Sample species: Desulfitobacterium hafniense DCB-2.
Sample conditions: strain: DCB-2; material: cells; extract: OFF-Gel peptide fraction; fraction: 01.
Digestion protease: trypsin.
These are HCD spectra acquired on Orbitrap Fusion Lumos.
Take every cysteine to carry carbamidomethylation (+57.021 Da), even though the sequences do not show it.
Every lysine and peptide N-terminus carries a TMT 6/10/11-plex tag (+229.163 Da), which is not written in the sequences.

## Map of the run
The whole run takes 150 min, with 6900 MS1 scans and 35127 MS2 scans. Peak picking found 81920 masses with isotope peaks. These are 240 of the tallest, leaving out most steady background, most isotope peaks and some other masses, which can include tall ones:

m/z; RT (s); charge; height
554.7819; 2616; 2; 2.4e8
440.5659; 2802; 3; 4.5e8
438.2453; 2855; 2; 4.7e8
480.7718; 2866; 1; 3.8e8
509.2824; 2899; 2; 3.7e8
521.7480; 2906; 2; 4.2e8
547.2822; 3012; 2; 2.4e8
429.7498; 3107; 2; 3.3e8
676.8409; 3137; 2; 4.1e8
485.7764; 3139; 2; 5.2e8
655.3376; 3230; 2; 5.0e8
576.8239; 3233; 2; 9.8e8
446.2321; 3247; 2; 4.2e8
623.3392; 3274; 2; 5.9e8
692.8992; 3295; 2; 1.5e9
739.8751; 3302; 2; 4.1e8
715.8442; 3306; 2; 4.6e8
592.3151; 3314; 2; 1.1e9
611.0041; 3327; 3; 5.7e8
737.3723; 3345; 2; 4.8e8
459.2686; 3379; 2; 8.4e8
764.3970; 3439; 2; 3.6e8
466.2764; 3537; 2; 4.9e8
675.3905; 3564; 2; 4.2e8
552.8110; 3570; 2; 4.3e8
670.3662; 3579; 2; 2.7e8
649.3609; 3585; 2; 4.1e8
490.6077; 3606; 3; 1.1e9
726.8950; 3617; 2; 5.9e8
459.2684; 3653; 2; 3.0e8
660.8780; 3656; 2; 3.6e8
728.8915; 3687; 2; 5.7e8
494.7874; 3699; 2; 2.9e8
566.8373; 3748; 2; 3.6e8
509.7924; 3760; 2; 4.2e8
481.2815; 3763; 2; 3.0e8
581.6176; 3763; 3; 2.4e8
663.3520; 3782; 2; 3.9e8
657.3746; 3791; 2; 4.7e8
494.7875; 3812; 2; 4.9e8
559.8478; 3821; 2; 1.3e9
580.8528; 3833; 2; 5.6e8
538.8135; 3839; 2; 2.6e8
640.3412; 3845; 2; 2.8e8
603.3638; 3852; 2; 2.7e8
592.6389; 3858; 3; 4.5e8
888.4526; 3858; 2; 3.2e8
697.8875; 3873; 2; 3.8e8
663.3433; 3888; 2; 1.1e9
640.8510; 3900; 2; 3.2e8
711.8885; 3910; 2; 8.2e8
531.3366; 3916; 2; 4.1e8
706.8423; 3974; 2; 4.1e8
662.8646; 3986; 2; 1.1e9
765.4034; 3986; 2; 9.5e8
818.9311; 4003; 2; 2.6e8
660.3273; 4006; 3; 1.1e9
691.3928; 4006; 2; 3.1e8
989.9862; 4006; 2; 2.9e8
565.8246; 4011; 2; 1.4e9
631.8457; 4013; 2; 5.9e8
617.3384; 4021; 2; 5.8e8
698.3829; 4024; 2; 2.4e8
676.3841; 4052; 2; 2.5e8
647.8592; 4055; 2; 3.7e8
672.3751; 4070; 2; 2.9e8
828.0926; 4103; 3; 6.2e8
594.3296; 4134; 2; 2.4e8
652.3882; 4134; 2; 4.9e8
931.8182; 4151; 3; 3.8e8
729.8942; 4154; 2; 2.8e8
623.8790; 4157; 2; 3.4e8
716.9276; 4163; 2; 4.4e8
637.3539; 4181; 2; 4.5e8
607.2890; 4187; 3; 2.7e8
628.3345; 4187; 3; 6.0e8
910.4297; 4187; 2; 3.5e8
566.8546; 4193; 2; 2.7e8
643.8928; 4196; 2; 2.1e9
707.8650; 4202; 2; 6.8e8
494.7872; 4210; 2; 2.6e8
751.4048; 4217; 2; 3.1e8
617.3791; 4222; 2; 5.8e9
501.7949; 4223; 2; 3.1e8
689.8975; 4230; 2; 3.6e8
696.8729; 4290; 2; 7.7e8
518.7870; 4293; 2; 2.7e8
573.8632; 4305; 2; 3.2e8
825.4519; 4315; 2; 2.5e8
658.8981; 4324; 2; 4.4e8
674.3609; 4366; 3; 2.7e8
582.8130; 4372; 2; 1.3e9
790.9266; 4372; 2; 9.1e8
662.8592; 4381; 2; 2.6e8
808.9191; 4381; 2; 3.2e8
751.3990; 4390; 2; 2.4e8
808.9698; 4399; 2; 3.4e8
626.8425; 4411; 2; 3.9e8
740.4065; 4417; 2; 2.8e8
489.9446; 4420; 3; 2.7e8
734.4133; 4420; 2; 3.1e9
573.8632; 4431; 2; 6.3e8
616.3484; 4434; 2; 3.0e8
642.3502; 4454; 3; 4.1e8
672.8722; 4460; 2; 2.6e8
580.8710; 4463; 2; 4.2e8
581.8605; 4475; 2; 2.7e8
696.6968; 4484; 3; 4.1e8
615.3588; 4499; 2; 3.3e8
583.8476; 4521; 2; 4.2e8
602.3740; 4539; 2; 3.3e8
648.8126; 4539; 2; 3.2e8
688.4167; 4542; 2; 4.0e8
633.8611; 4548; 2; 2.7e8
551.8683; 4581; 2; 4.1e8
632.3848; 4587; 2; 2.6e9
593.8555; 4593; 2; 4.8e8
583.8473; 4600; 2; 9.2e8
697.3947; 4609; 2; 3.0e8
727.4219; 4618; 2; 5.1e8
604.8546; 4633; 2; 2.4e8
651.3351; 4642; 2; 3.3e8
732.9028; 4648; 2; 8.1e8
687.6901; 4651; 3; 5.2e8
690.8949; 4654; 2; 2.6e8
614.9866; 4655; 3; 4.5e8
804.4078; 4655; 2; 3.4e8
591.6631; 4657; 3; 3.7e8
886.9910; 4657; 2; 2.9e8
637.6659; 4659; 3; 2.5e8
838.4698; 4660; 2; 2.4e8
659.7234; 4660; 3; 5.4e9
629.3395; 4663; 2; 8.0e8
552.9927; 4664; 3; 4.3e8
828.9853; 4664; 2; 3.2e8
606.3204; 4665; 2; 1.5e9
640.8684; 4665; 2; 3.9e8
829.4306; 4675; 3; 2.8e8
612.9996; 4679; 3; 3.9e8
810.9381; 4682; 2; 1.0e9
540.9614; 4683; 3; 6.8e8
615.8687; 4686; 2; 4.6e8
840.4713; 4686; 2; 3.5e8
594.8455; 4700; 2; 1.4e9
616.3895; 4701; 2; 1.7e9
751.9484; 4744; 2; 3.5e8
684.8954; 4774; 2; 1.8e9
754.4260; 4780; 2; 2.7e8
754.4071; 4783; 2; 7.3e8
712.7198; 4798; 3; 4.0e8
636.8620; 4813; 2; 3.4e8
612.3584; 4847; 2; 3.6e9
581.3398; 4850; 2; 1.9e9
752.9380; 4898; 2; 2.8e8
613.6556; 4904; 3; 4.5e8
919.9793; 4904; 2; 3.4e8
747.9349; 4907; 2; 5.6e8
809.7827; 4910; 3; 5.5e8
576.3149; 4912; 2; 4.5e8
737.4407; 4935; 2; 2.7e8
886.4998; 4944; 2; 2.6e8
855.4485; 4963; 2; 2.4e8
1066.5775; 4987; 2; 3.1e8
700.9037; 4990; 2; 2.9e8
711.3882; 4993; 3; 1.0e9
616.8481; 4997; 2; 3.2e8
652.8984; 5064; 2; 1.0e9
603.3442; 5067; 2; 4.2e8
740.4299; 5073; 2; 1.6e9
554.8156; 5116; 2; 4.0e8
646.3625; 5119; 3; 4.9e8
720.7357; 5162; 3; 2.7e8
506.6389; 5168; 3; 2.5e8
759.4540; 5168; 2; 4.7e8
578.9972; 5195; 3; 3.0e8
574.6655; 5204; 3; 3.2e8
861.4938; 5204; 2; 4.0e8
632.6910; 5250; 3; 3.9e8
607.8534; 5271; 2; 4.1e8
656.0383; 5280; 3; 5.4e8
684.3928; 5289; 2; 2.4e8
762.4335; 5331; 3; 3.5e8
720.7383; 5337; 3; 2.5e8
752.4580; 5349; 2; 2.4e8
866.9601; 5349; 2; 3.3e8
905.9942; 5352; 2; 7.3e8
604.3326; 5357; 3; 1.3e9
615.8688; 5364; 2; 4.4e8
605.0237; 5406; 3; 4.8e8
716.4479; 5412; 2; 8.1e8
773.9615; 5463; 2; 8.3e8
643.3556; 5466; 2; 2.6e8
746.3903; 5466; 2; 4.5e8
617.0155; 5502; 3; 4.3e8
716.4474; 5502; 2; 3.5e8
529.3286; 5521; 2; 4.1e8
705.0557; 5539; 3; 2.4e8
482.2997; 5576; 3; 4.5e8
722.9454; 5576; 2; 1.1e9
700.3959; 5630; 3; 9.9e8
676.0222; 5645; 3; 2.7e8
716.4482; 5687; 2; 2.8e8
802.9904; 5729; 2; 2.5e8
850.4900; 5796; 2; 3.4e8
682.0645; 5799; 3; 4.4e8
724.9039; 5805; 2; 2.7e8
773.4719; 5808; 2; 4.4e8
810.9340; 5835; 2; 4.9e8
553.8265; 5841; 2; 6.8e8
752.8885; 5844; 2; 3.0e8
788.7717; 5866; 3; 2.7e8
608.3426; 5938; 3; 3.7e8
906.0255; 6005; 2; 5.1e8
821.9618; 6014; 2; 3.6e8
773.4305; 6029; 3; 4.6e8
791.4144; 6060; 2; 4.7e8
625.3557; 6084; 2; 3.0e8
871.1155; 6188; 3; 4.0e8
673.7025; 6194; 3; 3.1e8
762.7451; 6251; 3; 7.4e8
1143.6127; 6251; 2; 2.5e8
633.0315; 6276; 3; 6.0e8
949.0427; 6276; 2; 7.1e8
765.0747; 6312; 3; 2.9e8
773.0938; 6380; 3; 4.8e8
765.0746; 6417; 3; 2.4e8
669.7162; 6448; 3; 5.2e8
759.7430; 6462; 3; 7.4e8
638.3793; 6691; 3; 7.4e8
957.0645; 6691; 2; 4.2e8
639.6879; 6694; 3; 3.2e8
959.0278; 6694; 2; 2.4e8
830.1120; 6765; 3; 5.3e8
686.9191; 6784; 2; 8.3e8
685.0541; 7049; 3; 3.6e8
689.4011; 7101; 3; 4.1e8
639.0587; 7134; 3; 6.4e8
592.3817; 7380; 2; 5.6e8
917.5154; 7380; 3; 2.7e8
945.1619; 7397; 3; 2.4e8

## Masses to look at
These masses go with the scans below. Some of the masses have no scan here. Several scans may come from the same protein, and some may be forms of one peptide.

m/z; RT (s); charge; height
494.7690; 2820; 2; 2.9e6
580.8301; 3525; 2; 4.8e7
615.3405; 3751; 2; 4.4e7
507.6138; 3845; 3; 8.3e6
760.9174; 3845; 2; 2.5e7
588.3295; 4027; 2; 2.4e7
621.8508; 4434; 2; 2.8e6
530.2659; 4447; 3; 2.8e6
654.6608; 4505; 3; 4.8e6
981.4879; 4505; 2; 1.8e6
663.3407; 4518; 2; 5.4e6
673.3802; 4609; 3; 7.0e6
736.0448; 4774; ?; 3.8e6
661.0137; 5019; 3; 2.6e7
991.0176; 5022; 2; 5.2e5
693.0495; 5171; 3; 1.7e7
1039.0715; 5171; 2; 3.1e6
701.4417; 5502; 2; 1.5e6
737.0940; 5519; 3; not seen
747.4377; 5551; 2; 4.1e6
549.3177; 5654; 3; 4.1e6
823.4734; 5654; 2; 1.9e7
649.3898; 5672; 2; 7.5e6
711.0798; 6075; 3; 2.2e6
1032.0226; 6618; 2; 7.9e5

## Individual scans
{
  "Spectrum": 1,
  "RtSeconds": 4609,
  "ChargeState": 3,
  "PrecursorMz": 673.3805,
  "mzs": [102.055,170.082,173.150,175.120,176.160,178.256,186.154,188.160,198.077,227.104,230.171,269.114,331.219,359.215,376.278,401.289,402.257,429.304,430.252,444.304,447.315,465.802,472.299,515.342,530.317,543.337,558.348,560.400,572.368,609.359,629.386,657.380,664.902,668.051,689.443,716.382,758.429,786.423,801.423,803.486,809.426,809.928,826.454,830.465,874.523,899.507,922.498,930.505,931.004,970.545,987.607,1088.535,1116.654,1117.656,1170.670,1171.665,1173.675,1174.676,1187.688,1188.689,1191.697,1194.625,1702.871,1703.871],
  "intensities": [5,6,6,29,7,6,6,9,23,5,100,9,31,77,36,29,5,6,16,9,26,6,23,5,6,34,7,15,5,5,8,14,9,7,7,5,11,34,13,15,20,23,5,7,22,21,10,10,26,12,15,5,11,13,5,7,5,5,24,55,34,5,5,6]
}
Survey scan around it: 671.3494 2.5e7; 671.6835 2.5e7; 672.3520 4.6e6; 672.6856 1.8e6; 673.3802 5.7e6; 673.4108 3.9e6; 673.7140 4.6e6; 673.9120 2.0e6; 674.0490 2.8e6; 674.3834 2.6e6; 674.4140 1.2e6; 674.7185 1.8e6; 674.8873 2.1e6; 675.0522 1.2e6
Marked peaks: 175.120: y1 +R, 401.289: y3 +IL, 465.802: y6++ +GKD, 1116.654: y8 +GE, 609.359: y9++ +T, 830.465: y13++, 359.215: b1 +E, 430.252: b2 +A, 543.337: b3 +L, 801.423: b5 +EE, 1088.535: b8 +TGE, 809.426: b11++ +GKD, 331.219: a1, 402.257: a2, 515.342: a3, 530.317: GKD internal, 102.055: immonium E, 230.171: intact tag, 809.928: b11++ iso1, 1117.656: y8 iso1
Sequences that fit: {"EALEETGEGKDILR": 0.99}
Protein: Endonuclease MutS2 (mutS2, B8G0M9)

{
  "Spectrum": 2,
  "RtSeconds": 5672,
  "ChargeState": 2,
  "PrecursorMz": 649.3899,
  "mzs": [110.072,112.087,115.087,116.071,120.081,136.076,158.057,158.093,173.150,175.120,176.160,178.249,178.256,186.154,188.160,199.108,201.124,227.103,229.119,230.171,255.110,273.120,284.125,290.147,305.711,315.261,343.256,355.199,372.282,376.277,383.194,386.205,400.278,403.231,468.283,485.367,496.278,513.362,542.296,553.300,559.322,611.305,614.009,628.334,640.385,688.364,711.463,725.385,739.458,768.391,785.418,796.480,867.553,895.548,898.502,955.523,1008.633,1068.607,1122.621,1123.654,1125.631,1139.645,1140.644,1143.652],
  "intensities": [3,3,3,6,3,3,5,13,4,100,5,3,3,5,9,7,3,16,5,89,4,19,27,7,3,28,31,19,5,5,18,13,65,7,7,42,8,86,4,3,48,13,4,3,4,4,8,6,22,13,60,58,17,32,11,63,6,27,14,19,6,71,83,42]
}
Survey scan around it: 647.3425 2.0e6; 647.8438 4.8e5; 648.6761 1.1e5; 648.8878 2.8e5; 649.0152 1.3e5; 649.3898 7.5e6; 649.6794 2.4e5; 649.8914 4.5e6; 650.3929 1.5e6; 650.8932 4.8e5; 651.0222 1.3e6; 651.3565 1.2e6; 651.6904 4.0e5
Marked peaks: 175.120: y1 +R, 290.147: y2 +D, 403.231: y3 +L, 559.322: y5 +GV, 688.364: y6 +E, 785.418: y7 +P, 898.502: y8 +L, 955.523: y9 +G, 343.256: b1 +L, 400.278: b2 +G, 513.362: b3 +L, 739.458: b5 +PE, 796.480: b6 +G, 895.548: b7 +V, 1008.633: b8 +L, 1123.654: b9 +D, 158.093: y1-NH3, 273.120: y2-NH3, 386.205: y3-NH3, 542.296: y5-NH3, 768.391: y7-NH3, 315.261: a1, 372.282: a2, 485.367: a3, 711.463: a5, 867.553: a7, 640.385: precursor-H2O++, 199.108: PE-CO internal, 201.124: LD-CO internal, 227.103: PE internal, 229.119: LD internal, 284.125: PEG internal, 383.194: PEGV internal, 496.278: PEGVL internal, 611.305: PEGVLD internal, 112.087: immonium R-NH3, 230.171: intact tag
Sequences that fit: {"LGLPEGVLDR": 0.99}
Protein: Endonuclease MutS2 (mutS2, B8G0M9)

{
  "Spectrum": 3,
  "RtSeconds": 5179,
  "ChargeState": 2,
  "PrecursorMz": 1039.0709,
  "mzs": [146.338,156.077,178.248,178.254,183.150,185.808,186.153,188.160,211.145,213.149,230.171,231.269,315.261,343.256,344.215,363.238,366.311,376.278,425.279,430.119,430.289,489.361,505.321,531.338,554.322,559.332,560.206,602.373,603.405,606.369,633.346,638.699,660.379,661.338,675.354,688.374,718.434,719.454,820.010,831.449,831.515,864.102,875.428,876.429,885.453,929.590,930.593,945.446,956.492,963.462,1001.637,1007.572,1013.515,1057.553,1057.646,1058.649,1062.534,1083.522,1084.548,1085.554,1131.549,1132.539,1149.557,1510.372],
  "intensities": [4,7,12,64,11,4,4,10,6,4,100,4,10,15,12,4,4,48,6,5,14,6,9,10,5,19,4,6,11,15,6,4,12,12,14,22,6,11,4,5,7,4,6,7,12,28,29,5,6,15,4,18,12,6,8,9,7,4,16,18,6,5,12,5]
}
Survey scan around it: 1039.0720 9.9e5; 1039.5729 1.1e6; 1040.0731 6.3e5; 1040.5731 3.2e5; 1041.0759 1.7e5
Marked peaks: 376.278: y1 +K, 505.321: y2 +E, 606.369: y3 +T, 719.454: y4 +L, 929.590: y6 +PI, 1057.646: y8 +GA, 343.256: b1 +L, 430.289: b2 +S, 559.332: b3 +E, 688.374: b4 +E, 885.453: b6-CH4SO, 956.492: b7-CH4SO, 1013.515: b8-CH4SO, 1084.548: b9-CH4SO, 315.261: a1, 531.338: a3, 660.379: a4, 425.279: PILT internal, 554.322: PILTE internal, 230.171: intact tag, 930.593: y6 iso1, 1058.649: y8 iso1, 1085.554: b9-CH4SO iso1
Sequences that fit: {"LSEEM(+15.99)NAGAPILTEK": 0.99}
Protein: Endonuclease MutS2 (mutS2, B8G0M9)

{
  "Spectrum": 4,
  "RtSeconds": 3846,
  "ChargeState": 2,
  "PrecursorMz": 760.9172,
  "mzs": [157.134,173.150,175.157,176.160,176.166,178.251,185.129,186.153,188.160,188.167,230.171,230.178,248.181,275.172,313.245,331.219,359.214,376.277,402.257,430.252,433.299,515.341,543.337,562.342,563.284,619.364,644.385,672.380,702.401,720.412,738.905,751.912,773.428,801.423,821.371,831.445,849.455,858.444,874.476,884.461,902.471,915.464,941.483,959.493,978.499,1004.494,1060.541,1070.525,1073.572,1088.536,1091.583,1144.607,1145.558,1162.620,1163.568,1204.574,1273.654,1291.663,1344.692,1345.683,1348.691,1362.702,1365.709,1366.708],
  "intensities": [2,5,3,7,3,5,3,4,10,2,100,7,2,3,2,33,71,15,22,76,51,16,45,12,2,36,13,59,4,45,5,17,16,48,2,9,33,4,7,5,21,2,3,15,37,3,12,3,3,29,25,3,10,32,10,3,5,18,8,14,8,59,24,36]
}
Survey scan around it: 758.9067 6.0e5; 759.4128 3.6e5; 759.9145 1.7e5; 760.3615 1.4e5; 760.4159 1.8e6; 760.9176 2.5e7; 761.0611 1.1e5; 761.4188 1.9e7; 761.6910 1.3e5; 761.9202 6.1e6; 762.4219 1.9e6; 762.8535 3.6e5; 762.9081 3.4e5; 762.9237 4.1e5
Relative to scan 1, this peptide measures about 497.30 Da lighter. The peaks in common include scan 1's b1, b2, b3, b5 and b8. Moved by the same mass: that scan's y8 to 619.364 (y4 here).
Marked peaks: 376.277: y1 +K, 433.299: y2 +G, 562.342: y3 +E, 619.364: y4 +G, 720.412: y5 +T, 849.455: y6 +E, 978.499: y7 +E, 1091.583: y8 +L, 1162.620: y9 +A, 359.214: b1 +E, 430.252: b2 +A, 543.337: b3 +L, 672.380: b4 +E, 801.423: b5 +E, 902.471: b6 +T, 959.493: b7 +G, 1088.536: b8 +E, 1145.558: b9 +G, 702.401: y5-H2O, 831.445: y6-H2O, 1073.572: y8-H2O, 1144.607: y9-H2O, 884.461: b6-H2O, 941.483: b7-H2O, 1070.525: b8-H2O, 331.219: a1, 402.257: a2, 515.341: a3, 644.385: a4, 773.428: a5, 874.476: a6, 1060.541: a8, 751.912: precursor-H2O++, 157.134: AL-CO internal, 185.129: AL internal, 230.171: intact tag
Sequences that fit: {"EALEETGEGK": 0.99}
Protein: Endonuclease MutS2 (mutS2, B8G0M9)

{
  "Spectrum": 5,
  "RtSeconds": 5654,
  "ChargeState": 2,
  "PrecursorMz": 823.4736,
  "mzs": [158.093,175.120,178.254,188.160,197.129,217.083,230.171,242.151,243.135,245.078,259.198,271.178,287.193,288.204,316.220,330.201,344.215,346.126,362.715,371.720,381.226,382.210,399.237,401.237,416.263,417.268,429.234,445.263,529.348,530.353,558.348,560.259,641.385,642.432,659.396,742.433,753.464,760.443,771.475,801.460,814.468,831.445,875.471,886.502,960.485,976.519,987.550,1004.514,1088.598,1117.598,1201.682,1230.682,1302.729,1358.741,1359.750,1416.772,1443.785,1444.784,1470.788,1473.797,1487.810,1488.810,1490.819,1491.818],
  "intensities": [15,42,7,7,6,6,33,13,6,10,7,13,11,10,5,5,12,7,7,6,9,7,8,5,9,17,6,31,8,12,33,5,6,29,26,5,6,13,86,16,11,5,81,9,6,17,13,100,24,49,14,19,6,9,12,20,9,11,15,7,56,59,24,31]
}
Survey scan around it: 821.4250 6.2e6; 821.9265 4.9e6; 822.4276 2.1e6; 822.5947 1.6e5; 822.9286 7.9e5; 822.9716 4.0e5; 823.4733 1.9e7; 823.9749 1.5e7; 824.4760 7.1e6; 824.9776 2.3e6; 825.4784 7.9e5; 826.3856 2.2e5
Marked peaks: 175.120: y1 +R, 288.204: y2 +I, 416.263: y3 +Q, 529.348: y4 +L, 642.432: y5 +L, 771.475: y6 +E, 886.502: y7 +D, 987.550: y8 +T, 1088.598: y9 +T, 1201.682: y10 +L, 1302.729: y11 +T, 1359.750: y12 +G, 287.193: b1 +G, 344.215: b2 +G, 445.263: b3 +T, 558.348: b4 +L, 659.396: b5 +T, 760.443: b6 +T, 875.471: b7 +D, 1004.514: b8 +E, 1117.598: b9 +L, 1230.682: b10 +L, 1358.741: b11 +Q, 158.093: y1-NH3, 271.178: y2-NH3, 399.237: y3-NH3, 753.464: y6-H2O, 641.385: b5-H2O, 742.433: b6-H2O, 259.198: a1, 316.220: a2, 417.268: a3, 530.353: a4, 976.519: a8, 814.468: precursor-H2O++, 217.083: TD internal, 242.151: LQ internal, 243.135: EL internal, 245.078: DE internal, 346.126: TDE internal, 230.171: intact tag
Sequences that fit: {"GGTLTTDELLQIR": 0.99}
Protein: Endonuclease MutS2 (mutS2, B8G0M9)

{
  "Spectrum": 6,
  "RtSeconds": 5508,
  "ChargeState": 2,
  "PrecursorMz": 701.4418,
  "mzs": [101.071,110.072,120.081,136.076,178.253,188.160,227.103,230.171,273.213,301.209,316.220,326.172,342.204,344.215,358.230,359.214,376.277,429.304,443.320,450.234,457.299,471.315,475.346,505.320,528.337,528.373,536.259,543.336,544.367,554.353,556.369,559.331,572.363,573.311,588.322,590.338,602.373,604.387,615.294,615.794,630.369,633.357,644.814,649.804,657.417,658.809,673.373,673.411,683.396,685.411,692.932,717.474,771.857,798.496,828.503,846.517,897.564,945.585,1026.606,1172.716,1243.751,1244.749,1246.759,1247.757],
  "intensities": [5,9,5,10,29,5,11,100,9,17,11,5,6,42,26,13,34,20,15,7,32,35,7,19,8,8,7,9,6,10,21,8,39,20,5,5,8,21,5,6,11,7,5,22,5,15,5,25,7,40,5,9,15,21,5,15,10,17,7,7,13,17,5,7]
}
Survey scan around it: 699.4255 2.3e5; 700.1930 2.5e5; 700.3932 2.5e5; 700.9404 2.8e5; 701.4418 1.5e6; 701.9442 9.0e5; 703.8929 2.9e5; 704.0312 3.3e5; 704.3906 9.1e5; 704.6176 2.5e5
Marked peaks: 376.277: y1 +K, 505.320: y2 +E, 604.387: y3 +V, 717.474: y4 +I, 846.517: y5 +E, 945.585: y6 +V, 344.215: b1 +N, 457.299: b2 +I, 556.369: b3 +V, 685.411: b4 +E, 798.496: b5 +I, 897.564: b6 +V, 1026.606: b7 +E, 828.503: y5-H2O, 316.220: a1, 429.304: a2, 528.373: a3, 657.417: a4, 692.932: precursor-NH3++, 342.204: IVE internal, 230.171: intact tag
Sequences that fit: {"NIVEIVEK": 0.99}
Protein: Endonuclease MutS2 (mutS2, B8G0M9)

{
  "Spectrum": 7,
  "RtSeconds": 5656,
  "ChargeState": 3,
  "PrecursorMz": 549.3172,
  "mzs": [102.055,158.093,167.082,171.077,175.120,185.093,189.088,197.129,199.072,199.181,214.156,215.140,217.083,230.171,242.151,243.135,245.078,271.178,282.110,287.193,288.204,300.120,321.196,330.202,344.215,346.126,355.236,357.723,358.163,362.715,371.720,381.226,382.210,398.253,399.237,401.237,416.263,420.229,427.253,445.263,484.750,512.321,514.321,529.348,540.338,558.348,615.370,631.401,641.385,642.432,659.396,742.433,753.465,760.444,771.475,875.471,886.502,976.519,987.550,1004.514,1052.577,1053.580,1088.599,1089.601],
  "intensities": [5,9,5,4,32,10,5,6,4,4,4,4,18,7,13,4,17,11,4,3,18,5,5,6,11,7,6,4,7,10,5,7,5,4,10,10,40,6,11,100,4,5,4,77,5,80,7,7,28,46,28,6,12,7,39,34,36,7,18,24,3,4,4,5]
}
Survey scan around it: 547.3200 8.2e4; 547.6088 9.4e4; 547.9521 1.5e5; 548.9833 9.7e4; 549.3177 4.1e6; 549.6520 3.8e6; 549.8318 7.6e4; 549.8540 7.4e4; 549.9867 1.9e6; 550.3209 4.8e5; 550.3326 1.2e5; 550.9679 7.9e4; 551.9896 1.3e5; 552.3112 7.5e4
Same neutral mass as scan 5, in a different charge state and at about the same time. The peaks in common include scan 5's y2, y3, y4, y5, y6, y7, y8 and y9.
Marked peaks: 175.120: y1 +R, 288.204: y2 +I, 416.263: y3 +Q, 529.348: y4 +L, 642.432: y5 +L, 771.475: y6 +E, 886.502: y7 +D, 987.550: y8 +T, 1088.599: y9 +T, 287.193: b1 +G, 344.215: b2 +G, 445.263: b3 +T, 558.348: b4 +L, 659.396: b5 +T, 760.444: b6 +T, 875.471: b7 +D, 1004.514: b8 +E, 158.093: y1-NH3, 271.178: y2-NH3, 398.253: y3-H2O, 399.237: y3-NH3, 512.321: y4-NH3, 753.465: y6-H2O, 427.253: b3-H2O, 540.338: b4-H2O, 641.385: b5-H2O, 742.433: b6-H2O, 631.401: a5, 976.519: a8, 189.088: TD-CO internal, 197.129: TL-H2O internal, 199.072: TD-H2O internal, 214.156: LQ-CO internal, 215.140: TL internal, 217.083: TD internal, 242.151: LQ internal, 243.135: EL internal, 245.078: DE internal, 346.126: TDE internal, 355.236: LLQ internal, 358.163: DEL internal, 102.055: immonium E, 230.171: intact tag, 1089.601: y9 iso1
Sequences that fit: {"GGTLTTDELLQIR": 0.99}
Protein: Endonuclease MutS2 (mutS2, B8G0M9)

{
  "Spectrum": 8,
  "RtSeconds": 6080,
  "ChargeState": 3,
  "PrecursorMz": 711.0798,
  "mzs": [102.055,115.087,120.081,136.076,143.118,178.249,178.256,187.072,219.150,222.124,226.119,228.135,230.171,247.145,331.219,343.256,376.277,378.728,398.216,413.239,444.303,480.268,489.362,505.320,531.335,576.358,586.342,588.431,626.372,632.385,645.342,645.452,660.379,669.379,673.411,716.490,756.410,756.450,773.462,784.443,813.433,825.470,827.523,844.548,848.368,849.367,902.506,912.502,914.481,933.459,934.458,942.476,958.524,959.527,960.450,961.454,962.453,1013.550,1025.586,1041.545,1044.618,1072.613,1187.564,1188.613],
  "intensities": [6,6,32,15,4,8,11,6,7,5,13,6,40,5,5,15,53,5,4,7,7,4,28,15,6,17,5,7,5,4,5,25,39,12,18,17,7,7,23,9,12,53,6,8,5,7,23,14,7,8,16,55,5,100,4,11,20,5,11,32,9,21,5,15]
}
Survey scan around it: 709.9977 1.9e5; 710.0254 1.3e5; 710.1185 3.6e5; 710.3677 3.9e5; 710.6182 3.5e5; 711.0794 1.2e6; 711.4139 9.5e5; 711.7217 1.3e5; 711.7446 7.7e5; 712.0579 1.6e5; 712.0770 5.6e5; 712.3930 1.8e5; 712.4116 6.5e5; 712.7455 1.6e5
Marked peaks: 376.277: y1 +K, 489.362: y2 +I, 588.431: y3 +V, 645.452: y4 +G, 716.490: y5 +A, 844.548: y6 +Q, 343.256: b1 +L, 669.379: b4 +PND, 756.410: b5 +S, 813.433: b6 +G, 942.476: b7 +E, 1041.545: b8 +V, 1188.613: b9 +F, 827.523: y6-NH3, 914.481: a7, 1013.550: a8, 228.135: AGV internal, 102.055: immonium E, 120.081: immonium F, 230.171: intact tag
Sequences that fit: {"LPNDSGEVFVQAGVIK": 0.99}
Protein: Endonuclease MutS2 (mutS2, B8G0M9)

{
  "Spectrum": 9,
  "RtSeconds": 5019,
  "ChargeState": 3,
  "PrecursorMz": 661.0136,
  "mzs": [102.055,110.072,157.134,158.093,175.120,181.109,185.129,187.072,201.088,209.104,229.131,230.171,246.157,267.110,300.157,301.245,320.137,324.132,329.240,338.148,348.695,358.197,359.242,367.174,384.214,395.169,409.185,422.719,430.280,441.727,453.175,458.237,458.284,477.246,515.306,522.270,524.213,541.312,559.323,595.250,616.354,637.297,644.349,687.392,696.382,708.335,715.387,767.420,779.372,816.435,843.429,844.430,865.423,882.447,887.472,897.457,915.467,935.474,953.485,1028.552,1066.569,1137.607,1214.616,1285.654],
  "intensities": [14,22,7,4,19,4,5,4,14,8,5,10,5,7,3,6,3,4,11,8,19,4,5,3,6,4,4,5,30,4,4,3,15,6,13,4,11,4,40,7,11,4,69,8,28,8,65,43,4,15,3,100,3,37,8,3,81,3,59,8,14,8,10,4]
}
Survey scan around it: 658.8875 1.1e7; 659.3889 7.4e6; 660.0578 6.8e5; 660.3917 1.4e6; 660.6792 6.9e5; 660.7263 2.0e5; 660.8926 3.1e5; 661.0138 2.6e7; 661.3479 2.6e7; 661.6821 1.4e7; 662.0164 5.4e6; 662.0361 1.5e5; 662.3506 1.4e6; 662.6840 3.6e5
Marked peaks: 175.120: y1 +R, 246.157: y2 +A, 359.242: y3 +L, 430.280: y4 +A, 559.323: y5 +E, 696.382: y6 +H, 348.695: y6++, 767.420: y7 +A, 384.214: y7++, 882.447: y8 +D, 441.727: y8++, 953.485: y9 +A, 477.246: y9++, 1066.569: y10 +I, 1137.607: y11 +A, 329.240: b1 +V, 458.284: b2 +E, 515.306: b3 +G, 644.349: b4 +E, 715.387: b5 +A, 844.430: b6 +E, 915.467: b7 +A, 1028.552: b8 +I, 1214.616: b10 +AD, 1285.654: b11 +A, 158.093: y1-NH3, 229.131: y2-NH3, 541.312: y5-H2O, 865.423: y8-NH3, 935.474: y9-H2O, 897.457: b7-H2O, 301.245: a1, 616.354: a4, 687.392: a5, 816.435: a6, 887.472: a7, 157.134: AI-CO internal, 181.109: AH-CO internal, 185.129: AI internal, 187.072: EG internal, 201.088: EA internal, 209.104: AH internal, 267.110: HE internal, 300.157: IAD internal, 320.137: AHE-H2O internal, 324.132: DAH internal, 338.148: AHE internal, 395.169: ADAH internal, 409.185: AHEA internal, 453.175: DAHE internal, 102.055: immonium E, 110.072: immonium H, 230.171: intact tag
Sequences that fit: {"VEGEAEAIADAHEALAR": 0.99}
Protein: Endonuclease MutS2 (mutS2, B8G0M9)

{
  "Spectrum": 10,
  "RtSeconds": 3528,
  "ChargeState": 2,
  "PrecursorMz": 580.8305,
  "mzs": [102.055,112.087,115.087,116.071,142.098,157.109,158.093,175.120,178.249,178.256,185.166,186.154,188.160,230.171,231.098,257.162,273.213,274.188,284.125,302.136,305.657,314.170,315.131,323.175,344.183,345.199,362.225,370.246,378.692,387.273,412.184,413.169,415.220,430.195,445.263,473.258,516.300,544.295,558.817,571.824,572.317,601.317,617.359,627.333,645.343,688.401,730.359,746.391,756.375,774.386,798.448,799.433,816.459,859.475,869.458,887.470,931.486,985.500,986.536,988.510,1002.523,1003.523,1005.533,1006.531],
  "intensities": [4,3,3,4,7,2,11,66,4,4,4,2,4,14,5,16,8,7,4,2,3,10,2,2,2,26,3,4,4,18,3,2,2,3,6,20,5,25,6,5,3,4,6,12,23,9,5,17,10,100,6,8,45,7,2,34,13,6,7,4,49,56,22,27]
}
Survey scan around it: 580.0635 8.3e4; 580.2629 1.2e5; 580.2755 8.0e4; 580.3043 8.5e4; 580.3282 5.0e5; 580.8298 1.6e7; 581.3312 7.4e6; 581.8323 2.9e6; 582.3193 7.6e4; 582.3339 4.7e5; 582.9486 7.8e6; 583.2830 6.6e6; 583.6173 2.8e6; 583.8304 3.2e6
Marked peaks: 175.120: y1 +R, 274.188: y2 +V, 387.273: y3 +I, 617.359: y5 +TE, 688.401: y6 +A, 816.459: y7 +Q, 345.199: b1 +D, 473.258: b2 +Q, 544.295: b3 +A, 645.343: b4 +T, 774.386: b5 +E, 887.470: b6 +I, 986.536: b7 +V, 157.109: y1-H2O, 158.093: y1-NH3, 257.162: y2-NH3, 370.246: y3-NH3, 798.448: y7-H2O, 799.433: y7-NH3, 627.333: b4-H2O, 756.375: b5-H2O, 869.458: b6-H2O, 445.263: a2, 516.300: a3, 746.391: a5, 859.475: a6, 571.824: precursor-H2O++, 572.317: precursor-NH3++, 231.098: TE internal, 284.125: ATE-H2O internal, 302.136: ATE internal, 344.183: TEI internal, 415.220: ATEI internal, 430.195: QATE internal, 102.055: immonium E, 112.087: immonium R-NH3, 230.171: intact tag
Sequences that fit: {"DQATEIVR": 0.99}
Protein: Endonuclease MutS2 (mutS2, B8G0M9)

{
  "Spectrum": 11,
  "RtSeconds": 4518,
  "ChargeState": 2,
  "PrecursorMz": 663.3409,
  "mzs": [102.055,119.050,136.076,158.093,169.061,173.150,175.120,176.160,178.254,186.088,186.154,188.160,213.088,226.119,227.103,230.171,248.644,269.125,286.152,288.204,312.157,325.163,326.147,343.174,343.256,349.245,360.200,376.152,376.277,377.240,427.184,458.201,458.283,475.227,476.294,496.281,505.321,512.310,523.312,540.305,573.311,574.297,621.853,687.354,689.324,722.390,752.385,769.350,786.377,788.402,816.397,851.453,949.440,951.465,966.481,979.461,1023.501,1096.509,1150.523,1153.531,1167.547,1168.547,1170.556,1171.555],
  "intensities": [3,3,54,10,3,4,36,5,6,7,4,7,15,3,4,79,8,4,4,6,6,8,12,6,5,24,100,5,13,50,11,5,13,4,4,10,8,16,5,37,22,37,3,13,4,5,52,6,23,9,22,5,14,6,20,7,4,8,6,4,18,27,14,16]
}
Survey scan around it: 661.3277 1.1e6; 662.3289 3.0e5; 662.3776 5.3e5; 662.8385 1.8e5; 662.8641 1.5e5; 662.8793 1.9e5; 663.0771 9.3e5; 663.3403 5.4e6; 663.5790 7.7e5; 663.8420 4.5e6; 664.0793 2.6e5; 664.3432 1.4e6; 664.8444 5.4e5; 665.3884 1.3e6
Marked peaks: 175.120: y1 +R, 360.200: y3 +GQ, 475.227: y4 +D, 574.297: y5 +V, 689.324: y6 +D, 786.377: y7 +P, 949.440: y8 +Y, 377.240: b1 +F, 540.305: b2 +Y, 752.385: b4 +PD, 851.453: b5 +V, 966.481: b6 +D, 1023.501: b7 +G, 158.093: y1-NH3, 286.152: y2-NH3, 343.174: y3-NH3, 458.201: y4-NH3, 769.350: y7-NH3, 349.245: a1, 512.310: a2, 186.088: GQ internal, 213.088: PD internal, 312.157: PDV internal, 376.152: YPD internal, 427.184: PDVD internal, 136.076: immonium Y, 230.171: intact tag
Sequences that fit: {"FYPDVDGQR": 0.99}
Protein: ABC transporter related (Dhaf_2922, B8FYM2)

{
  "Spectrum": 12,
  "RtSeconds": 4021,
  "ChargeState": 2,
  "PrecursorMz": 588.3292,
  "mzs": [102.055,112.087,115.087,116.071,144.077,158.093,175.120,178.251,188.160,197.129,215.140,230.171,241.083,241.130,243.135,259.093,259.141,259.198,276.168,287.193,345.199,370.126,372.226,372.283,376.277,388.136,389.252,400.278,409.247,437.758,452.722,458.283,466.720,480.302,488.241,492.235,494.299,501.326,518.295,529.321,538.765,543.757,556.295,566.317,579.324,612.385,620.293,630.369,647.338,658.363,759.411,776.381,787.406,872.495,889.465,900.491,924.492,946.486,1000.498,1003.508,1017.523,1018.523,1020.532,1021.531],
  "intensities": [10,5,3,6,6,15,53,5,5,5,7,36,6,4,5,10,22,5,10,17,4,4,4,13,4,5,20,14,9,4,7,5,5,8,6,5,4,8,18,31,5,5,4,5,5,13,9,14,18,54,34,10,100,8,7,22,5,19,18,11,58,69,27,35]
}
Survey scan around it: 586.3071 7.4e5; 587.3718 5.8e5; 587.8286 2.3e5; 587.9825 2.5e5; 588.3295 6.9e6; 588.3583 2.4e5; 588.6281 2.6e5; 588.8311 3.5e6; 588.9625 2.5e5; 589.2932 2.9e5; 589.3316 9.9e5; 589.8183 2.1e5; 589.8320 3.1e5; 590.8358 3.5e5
Marked peaks: 175.120: y1 +R, 276.168: y2 +T, 389.252: y3 +I, 518.295: y4 +E, 647.338: y5 +E, 776.381: y6 +E, 889.465: y7 +I, 287.193: b1 +G, 400.278: b2 +I, 529.321: b3 +E, 658.363: b4 +E, 787.406: b5 +E, 900.491: b6 +I, 158.093: y1-NH3, 259.141: y2-NH3, 372.226: y3-NH3, 259.198: a1, 372.283: a2, 501.326: a3, 630.369: a4, 759.411: a5, 872.495: a6, 579.324: precursor-H2O++, 197.129: IT-H2O internal, 215.140: IT internal, 241.083: EE-H2O internal, 243.135: IE internal, 259.093: EE internal, 370.126: EEE-H2O internal, 388.136: EEE internal, 102.055: immonium E, 112.087: immonium R-NH3, 230.171: intact tag
Sequences that fit: {"GIEEEITR": 0.99}
Protein: Endonuclease MutS2 (mutS2, B8G0M9)

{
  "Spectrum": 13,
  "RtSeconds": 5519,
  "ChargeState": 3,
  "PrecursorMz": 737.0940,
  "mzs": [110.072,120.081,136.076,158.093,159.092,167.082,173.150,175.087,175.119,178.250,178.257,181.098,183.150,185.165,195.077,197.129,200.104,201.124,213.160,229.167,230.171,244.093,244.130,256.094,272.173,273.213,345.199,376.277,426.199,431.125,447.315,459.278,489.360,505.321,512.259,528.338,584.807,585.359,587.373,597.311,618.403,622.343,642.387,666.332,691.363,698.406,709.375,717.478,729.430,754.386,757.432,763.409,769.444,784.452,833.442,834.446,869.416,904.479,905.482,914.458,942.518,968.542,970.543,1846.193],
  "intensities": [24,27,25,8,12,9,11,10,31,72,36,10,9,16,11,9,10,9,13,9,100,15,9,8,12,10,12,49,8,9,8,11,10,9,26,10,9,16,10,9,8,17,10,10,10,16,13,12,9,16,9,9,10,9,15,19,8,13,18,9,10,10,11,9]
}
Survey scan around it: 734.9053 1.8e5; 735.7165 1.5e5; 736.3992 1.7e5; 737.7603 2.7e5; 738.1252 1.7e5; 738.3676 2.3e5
Marked peaks: 376.277: y1 +K, 489.360: y2 +L, 618.403: y3 +E, 717.478: y4 +V, 528.338: b3 +LGQ, 512.259: b8++, 597.311: b10++ +LG, 642.387: y10-H2O++, 833.442: b6-H2O, 834.446: b6-NH3, 244.093: GEG internal, 110.072: immonium H, 230.171: intact tag
Sequences that fit: {"LGQHGEGDLGVTVVELK": 0.98}
Protein: Endonuclease MutS2 (mutS2, B8G0M9)

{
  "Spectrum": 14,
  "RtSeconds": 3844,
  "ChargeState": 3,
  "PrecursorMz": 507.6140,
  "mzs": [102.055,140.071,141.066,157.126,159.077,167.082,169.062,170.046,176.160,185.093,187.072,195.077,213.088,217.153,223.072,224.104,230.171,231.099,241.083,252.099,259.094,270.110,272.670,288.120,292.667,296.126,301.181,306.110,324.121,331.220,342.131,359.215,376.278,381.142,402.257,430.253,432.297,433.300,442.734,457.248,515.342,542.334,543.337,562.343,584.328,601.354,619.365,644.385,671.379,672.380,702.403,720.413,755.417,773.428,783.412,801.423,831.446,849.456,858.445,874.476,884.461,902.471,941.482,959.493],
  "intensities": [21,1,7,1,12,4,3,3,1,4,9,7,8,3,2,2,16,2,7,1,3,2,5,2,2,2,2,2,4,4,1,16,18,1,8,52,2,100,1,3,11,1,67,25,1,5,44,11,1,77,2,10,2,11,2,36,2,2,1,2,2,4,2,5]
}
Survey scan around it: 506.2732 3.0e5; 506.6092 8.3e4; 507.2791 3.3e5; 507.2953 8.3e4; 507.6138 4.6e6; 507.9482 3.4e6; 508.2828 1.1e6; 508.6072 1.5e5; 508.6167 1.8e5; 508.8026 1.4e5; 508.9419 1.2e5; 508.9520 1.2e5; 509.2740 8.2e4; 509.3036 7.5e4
Same neutral mass as scan 4, in a different charge state and at about the same time. Recurring here: that scan's b6, b7, y1, y2, y3, y4, y5 and y6.
Marked peaks: 376.278: y1 +K, 433.300: y2 +G, 217.153: y2++, 562.343: y3 +E, 619.365: y4 +G, 720.413: y5 +T, 849.456: y6 +E, 359.215: b1 +E, 430.253: b2 +A, 543.337: b3 +L, 672.380: b4 +E, 801.423: b5 +E, 902.471: b6 +T, 959.493: b7 +G, 272.670: y3-H2O++, 601.354: y4-H2O, 301.181: y4-H2O++, 702.403: y5-H2O, 831.446: y6-H2O, 783.412: b5-H2O, 884.461: b6-H2O, 941.482: b7-H2O, 331.220: a1, 402.257: a2, 515.342: a3, 644.385: a4, 773.428: a5, 874.476: a6, 141.066: TG-H2O internal, 159.077: TG internal, 169.062: GE-H2O internal, 187.072: GE internal, 213.088: ET-H2O internal, 231.099: ET internal, 241.083: EE-H2O internal, 259.094: EE internal, 270.110: ETG-H2O internal, 288.120: ETG internal, 102.055: immonium E, 230.171: intact tag
Sequences that fit: {"EALEETGEGK": 0.99}
Protein: Endonuclease MutS2 (mutS2, B8G0M9)

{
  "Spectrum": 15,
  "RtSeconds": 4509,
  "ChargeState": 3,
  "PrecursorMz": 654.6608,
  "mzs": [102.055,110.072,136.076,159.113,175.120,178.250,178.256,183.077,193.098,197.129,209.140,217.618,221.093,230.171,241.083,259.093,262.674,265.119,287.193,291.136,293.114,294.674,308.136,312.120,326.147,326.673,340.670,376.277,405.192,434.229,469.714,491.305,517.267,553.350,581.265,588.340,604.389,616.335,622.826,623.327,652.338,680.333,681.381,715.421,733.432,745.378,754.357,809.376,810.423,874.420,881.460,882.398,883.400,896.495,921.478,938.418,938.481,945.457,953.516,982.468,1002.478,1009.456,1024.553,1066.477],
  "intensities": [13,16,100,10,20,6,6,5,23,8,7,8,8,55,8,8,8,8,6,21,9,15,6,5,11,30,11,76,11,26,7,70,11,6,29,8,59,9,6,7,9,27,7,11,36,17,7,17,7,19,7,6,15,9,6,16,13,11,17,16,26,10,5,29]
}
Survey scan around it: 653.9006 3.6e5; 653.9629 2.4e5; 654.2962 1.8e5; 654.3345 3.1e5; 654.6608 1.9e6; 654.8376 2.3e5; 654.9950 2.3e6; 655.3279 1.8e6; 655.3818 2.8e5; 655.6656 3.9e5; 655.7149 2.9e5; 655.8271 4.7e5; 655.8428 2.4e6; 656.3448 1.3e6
Marked peaks: 376.277: y1 +K, 491.305: y2 +D, 604.389: y3 +L, 733.432: y4 +E, 896.495: y5 +Y, 953.516: y6 +G, 1024.553: y7 +A, 287.193: b1 +G, 434.229: b2 +M(+15.99), 581.265: b3 +M(+15.99), 680.333: b4 +V, 809.376: b5 +E, 938.418: b6 +E, 1009.456: b7 +A, 1066.477: b8 +G, 715.421: y4-H2O, 517.267: b3-CH4SO, 616.335: b4-CH4SO, 745.378: b5-CH4SO, 874.420: b6-CH4SO, 945.457: b7-CH4SO, 1002.478: b8-CH4SO, 652.338: a4, 193.098: GY-CO internal, 221.093: GY internal, 241.083: EE-H2O internal, 259.093: EE internal, 265.119: YE-CO internal, 293.114: YE internal, 102.055: immonium E, 136.076: immonium Y, 230.171: intact tag
Sequences that fit: {"GM(+15.99)M(+15.99)VEEAGYELDK": 0.99}
Protein: Endonuclease MutS2 (mutS2, B8G0M9)

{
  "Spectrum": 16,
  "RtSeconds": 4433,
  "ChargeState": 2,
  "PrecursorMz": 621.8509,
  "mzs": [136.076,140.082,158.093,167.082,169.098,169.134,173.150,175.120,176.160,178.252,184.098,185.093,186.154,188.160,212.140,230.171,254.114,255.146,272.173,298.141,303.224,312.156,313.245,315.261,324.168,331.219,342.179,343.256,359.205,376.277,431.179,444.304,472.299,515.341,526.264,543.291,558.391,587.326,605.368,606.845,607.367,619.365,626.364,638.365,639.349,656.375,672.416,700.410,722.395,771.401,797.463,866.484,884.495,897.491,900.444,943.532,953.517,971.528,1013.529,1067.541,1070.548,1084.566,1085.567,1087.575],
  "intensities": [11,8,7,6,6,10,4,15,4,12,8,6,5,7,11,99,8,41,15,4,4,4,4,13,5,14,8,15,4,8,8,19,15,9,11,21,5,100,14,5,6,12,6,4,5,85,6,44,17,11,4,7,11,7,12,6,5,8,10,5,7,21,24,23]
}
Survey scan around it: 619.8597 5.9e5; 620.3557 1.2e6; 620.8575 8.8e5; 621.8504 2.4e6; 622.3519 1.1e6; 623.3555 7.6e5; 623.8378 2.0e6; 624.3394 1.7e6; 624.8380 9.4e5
Marked peaks: 175.120: y1 +R, 272.173: y2 +P, 359.205: y3 +S, 543.291: y5 +PS, 656.375: y6 +L, 771.401: y7 +D, 900.444: y8 +E, 343.256: b1 +L, 472.299: b2 +E, 587.326: b3 +D, 700.410: b4 +L, 797.463: b5 +P, 884.495: b6 +S, 971.528: b7 +S, 158.093: y1-NH3, 255.146: y2-NH3, 342.179: y3-NH3, 526.264: y5-NH3, 638.365: y6-H2O, 639.349: y6-NH3, 866.484: b6-H2O, 953.517: b7-H2O, 315.261: a1, 444.304: a2, 672.416: a4, 943.532: a7, 167.082: PS-H2O internal, 185.093: PS internal, 230.171: intact tag
Sequences that fit: {"LEDLPSSPR": 0.99}
Protein: Stage 0 sporulation protein A homolog (Dhaf_2146, B8FS42)

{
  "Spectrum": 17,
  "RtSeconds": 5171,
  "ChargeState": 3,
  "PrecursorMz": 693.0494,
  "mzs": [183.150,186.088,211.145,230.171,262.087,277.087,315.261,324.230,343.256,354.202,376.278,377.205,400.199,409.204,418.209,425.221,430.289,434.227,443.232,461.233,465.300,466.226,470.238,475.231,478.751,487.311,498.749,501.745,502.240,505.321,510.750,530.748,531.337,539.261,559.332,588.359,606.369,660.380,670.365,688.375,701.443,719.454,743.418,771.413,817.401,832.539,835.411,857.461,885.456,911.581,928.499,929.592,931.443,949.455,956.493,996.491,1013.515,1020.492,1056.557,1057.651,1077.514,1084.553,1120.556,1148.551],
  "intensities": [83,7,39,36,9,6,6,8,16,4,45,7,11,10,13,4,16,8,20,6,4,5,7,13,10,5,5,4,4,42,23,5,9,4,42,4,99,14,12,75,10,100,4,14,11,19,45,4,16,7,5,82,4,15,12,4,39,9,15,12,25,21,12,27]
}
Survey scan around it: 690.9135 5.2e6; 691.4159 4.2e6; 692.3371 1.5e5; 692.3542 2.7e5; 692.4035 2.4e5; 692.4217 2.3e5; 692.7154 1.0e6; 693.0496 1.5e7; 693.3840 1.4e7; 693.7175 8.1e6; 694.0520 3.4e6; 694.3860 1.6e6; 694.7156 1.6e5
Same neutral mass as scan 3, at another charge and at about the same time. Shared peaks include that scan's b3, b4, y1, y2, y3, y4, y6 and y8.
Marked peaks: 376.278: y1 +K, 505.321: y2 +E, 606.369: y3 +T, 719.454: y4 +L, 832.539: y5 +I, 929.592: y6 +P, 465.300: y6++, 1057.651: y8 +GA, 343.256: b1 +L, 430.289: b2 +S, 559.332: b3 +E, 688.375: b4 +E, 835.411: b5 +M(+15.99), 949.455: b6 +N, 1020.492: b7 +A, 1077.514: b8 +G, 1148.551: b9 +A, 487.311: y2-H2O, 588.359: y3-H2O, 701.443: y4-H2O, 911.581: y6-H2O, 670.365: b4-H2O, 771.413: b5-CH4SO, 817.401: b5-H2O, 885.456: b6-CH4SO, 931.443: b6-H2O, 956.493: b7-CH4SO, 1013.515: b8-CH4SO, 1084.553: b9-CH4SO, 315.261: a1, 531.337: a3, 660.380: a4, 1120.556: a9, 183.150: PI-CO internal, 186.088: NA internal, 211.145: PI internal, 262.087: M(+15.99)N internal, 277.087: EM(+15.99) internal, 324.230: PIL internal, 230.171: intact tag
Sequences that fit: {"LSEEM(+15.99)NAGAPILTEK": 0.99}
Protein: Endonuclease MutS2 (mutS2, B8G0M9)

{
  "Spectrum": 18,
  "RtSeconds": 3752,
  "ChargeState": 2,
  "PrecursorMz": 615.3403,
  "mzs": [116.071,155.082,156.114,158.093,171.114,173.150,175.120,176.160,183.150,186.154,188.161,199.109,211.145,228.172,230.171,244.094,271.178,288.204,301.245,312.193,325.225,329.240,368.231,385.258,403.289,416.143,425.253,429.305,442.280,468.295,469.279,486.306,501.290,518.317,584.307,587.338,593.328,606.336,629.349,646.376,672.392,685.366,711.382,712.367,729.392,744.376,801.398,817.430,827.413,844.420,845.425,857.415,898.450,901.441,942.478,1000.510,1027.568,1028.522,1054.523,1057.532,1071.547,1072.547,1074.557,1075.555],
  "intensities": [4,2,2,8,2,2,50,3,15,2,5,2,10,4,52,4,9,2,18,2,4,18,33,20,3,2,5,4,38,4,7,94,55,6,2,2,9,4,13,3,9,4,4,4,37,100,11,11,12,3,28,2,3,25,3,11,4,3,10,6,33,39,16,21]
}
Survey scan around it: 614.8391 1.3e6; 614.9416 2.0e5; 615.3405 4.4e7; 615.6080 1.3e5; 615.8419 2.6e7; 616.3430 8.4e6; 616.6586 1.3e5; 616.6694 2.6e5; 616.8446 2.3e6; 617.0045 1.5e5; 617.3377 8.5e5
Marked peaks: 175.120: y1 +R, 288.204: y2 +L, 385.258: y3 +P, 486.306: y4 +T, 729.392: y6 +QD, 844.420: y7 +D, 901.441: y8 +G, 329.240: b1 +V, 501.290: b3 +GD, 629.349: b4 +Q, 744.376: b5 +D, 845.425: b6 +T, 942.478: b7 +P, 158.093: y1-NH3, 271.178: y2-NH3, 368.231: y3-NH3, 468.295: y4-H2O, 469.279: y4-NH3, 584.307: y5-NH3, 711.382: y6-H2O, 712.367: y6-NH3, 827.413: b6-H2O, 301.245: a1, 817.430: a6, 606.336: precursor-H2O++, 171.114: TP-CO internal, 183.150: PL-CO internal, 199.109: TP internal, 211.145: PL internal, 244.094: DQ internal, 312.193: TPL internal, 416.143: GDQD internal, 230.171: intact tag
Sequences that fit: {"VGDQDTPLR": 0.99}
Protein: Endonuclease MutS2 (mutS2, B8G0M9)

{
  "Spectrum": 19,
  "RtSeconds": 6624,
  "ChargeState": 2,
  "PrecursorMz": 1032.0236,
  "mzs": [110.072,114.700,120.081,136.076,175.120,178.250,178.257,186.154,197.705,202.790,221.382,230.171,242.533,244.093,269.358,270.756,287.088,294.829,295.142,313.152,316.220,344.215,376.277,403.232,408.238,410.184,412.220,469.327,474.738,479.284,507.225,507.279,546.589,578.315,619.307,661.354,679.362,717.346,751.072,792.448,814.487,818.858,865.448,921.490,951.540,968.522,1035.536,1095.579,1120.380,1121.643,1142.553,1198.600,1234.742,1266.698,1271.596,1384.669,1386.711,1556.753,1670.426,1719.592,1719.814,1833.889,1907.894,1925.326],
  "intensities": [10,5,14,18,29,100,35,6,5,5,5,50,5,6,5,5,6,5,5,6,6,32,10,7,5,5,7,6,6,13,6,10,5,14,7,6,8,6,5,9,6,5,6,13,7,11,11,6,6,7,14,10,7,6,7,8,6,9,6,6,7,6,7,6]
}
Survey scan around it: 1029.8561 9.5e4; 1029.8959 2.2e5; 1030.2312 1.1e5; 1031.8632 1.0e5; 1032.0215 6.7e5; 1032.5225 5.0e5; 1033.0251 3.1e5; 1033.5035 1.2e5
Marked peaks: 175.120: y1 +R, 403.232: y3 +VE, 619.307: y5 +SE, 865.448: y7 +FV, 1142.553: y9 +NY, 1271.596: y10 +E, 1384.669: y11 +L, 1556.753: y13 +AT, 344.215: b1 +N, 507.279: b2 +Y, 578.315: b3 +A, 679.362: b4 +T, 792.448: b5 +L, 921.490: b6 +E, 1035.536: b7 +N, 1198.600: b8 +Y, 661.354: b4-H2O, 316.220: a1, 479.284: a2, 120.081: immonium F, 136.076: immonium Y, 230.171: intact tag
Sequences that fit: {"NYATLENYFVSEVER": 0.99}
Protein: ABC transporter related (Dhaf_2922, B8FYM2)

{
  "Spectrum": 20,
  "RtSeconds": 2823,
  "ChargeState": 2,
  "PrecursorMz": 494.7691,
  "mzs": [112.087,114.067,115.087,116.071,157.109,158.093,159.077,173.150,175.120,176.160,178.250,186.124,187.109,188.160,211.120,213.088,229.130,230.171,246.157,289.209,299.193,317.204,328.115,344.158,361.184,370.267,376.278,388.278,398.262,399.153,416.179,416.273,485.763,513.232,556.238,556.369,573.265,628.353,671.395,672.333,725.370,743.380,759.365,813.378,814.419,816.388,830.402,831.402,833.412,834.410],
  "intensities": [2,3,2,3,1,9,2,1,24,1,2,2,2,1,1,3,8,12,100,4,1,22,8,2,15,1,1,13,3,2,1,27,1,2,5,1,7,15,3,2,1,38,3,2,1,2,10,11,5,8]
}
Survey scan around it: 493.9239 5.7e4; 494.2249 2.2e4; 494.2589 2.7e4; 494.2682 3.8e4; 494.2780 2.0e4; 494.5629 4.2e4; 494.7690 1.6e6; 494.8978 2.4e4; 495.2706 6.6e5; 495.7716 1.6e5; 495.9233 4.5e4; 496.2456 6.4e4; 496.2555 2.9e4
Marked peaks: 175.120: y1 +R, 246.157: y2 +A, 361.184: y3 +D, 573.265: y5 +PD, 672.333: y6 +V, 317.204: b1 +S, 416.273: b2 +V, 628.353: b4 +PD, 743.380: b5 +D, 814.419: b6 +A, 157.109: y1-H2O, 158.093: y1-NH3, 229.130: y2-NH3, 344.158: y3-NH3, 556.238: y5-NH3, 398.262: b2-H2O, 725.370: b5-H2O, 289.209: a1, 388.278: a2, 485.763: precursor-H2O++, 213.088: PD internal, 328.115: PDD internal, 399.153: PDDA internal, 112.087: immonium R-NH3, 230.171: intact tag
Sequences that fit: {"SVPDDAR": 0.98}
Protein: Transcriptional regulator, MarR family (Dhaf_2244, B8FSR4)

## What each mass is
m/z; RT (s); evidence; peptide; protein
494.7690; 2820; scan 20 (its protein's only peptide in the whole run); SVPDDAR; Transcriptional regulator, MarR family (B8FSR4) (rests on one peptide)
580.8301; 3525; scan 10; DQATEIVR; mutS2
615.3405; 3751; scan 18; VGDQDTPLR; mutS2
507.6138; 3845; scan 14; EALEETGEGK; mutS2
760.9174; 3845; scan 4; EALEETGEGK; mutS2
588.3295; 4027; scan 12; GIEEEITR; mutS2
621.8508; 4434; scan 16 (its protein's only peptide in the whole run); LEDLPSSPR; Stage 0 sporulation protein A homolog (B8FS42) (rests on one peptide)
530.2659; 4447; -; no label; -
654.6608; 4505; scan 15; GM(+15.99)M(+15.99)VEEAGYELDK; mutS2
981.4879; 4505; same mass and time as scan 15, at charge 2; GM(+15.99)M(+15.99)VEEAGYELDK; mutS2
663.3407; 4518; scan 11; FYPDVDGQR; ABC transporter related (B8FYM2)
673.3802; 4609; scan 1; EALEETGEGKDILR; mutS2
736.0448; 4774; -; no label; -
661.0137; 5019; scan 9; VEGEAEAIADAHEALAR; mutS2
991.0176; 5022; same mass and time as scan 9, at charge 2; VEGEAEAIADAHEALAR; mutS2
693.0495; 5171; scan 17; LSEEM(+15.99)NAGAPILTEK; mutS2
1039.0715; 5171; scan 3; LSEEM(+15.99)NAGAPILTEK; mutS2
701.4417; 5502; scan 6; NIVEIVEK; mutS2
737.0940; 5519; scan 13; LGQHGEGDLGVTVVELK; mutS2
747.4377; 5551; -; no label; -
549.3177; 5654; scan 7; GGTLTTDELLQIR; mutS2
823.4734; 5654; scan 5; GGTLTTDELLQIR; mutS2
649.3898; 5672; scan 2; LGLPEGVLDR; mutS2
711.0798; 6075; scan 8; LPNDSGEVFVQAGVIK; mutS2
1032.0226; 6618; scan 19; NYATLENYFVSEVER; ABC transporter related (B8FYM2)

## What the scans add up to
- Scans 1, 2, 3, 4, 5, 6, 7, 8, 9, 10, 12, 13, 14, 15, 17 and 18: 13 peptides of Endonuclease MutS2 (mutS2, B8G0M9). These scans cover residues 47-60, 83-95, 130-137, 258-274, 284-298, 396-403, 496-505, 572-579, 620-628, 658-673, 718-730 and 773-789 of its 789 residues.
- Scans 11 and 19: 2 peptides of ABC transporter related (Dhaf_2922, B8FYM2). These scans cover residues 104-112 and 223-237 of its 247 residues.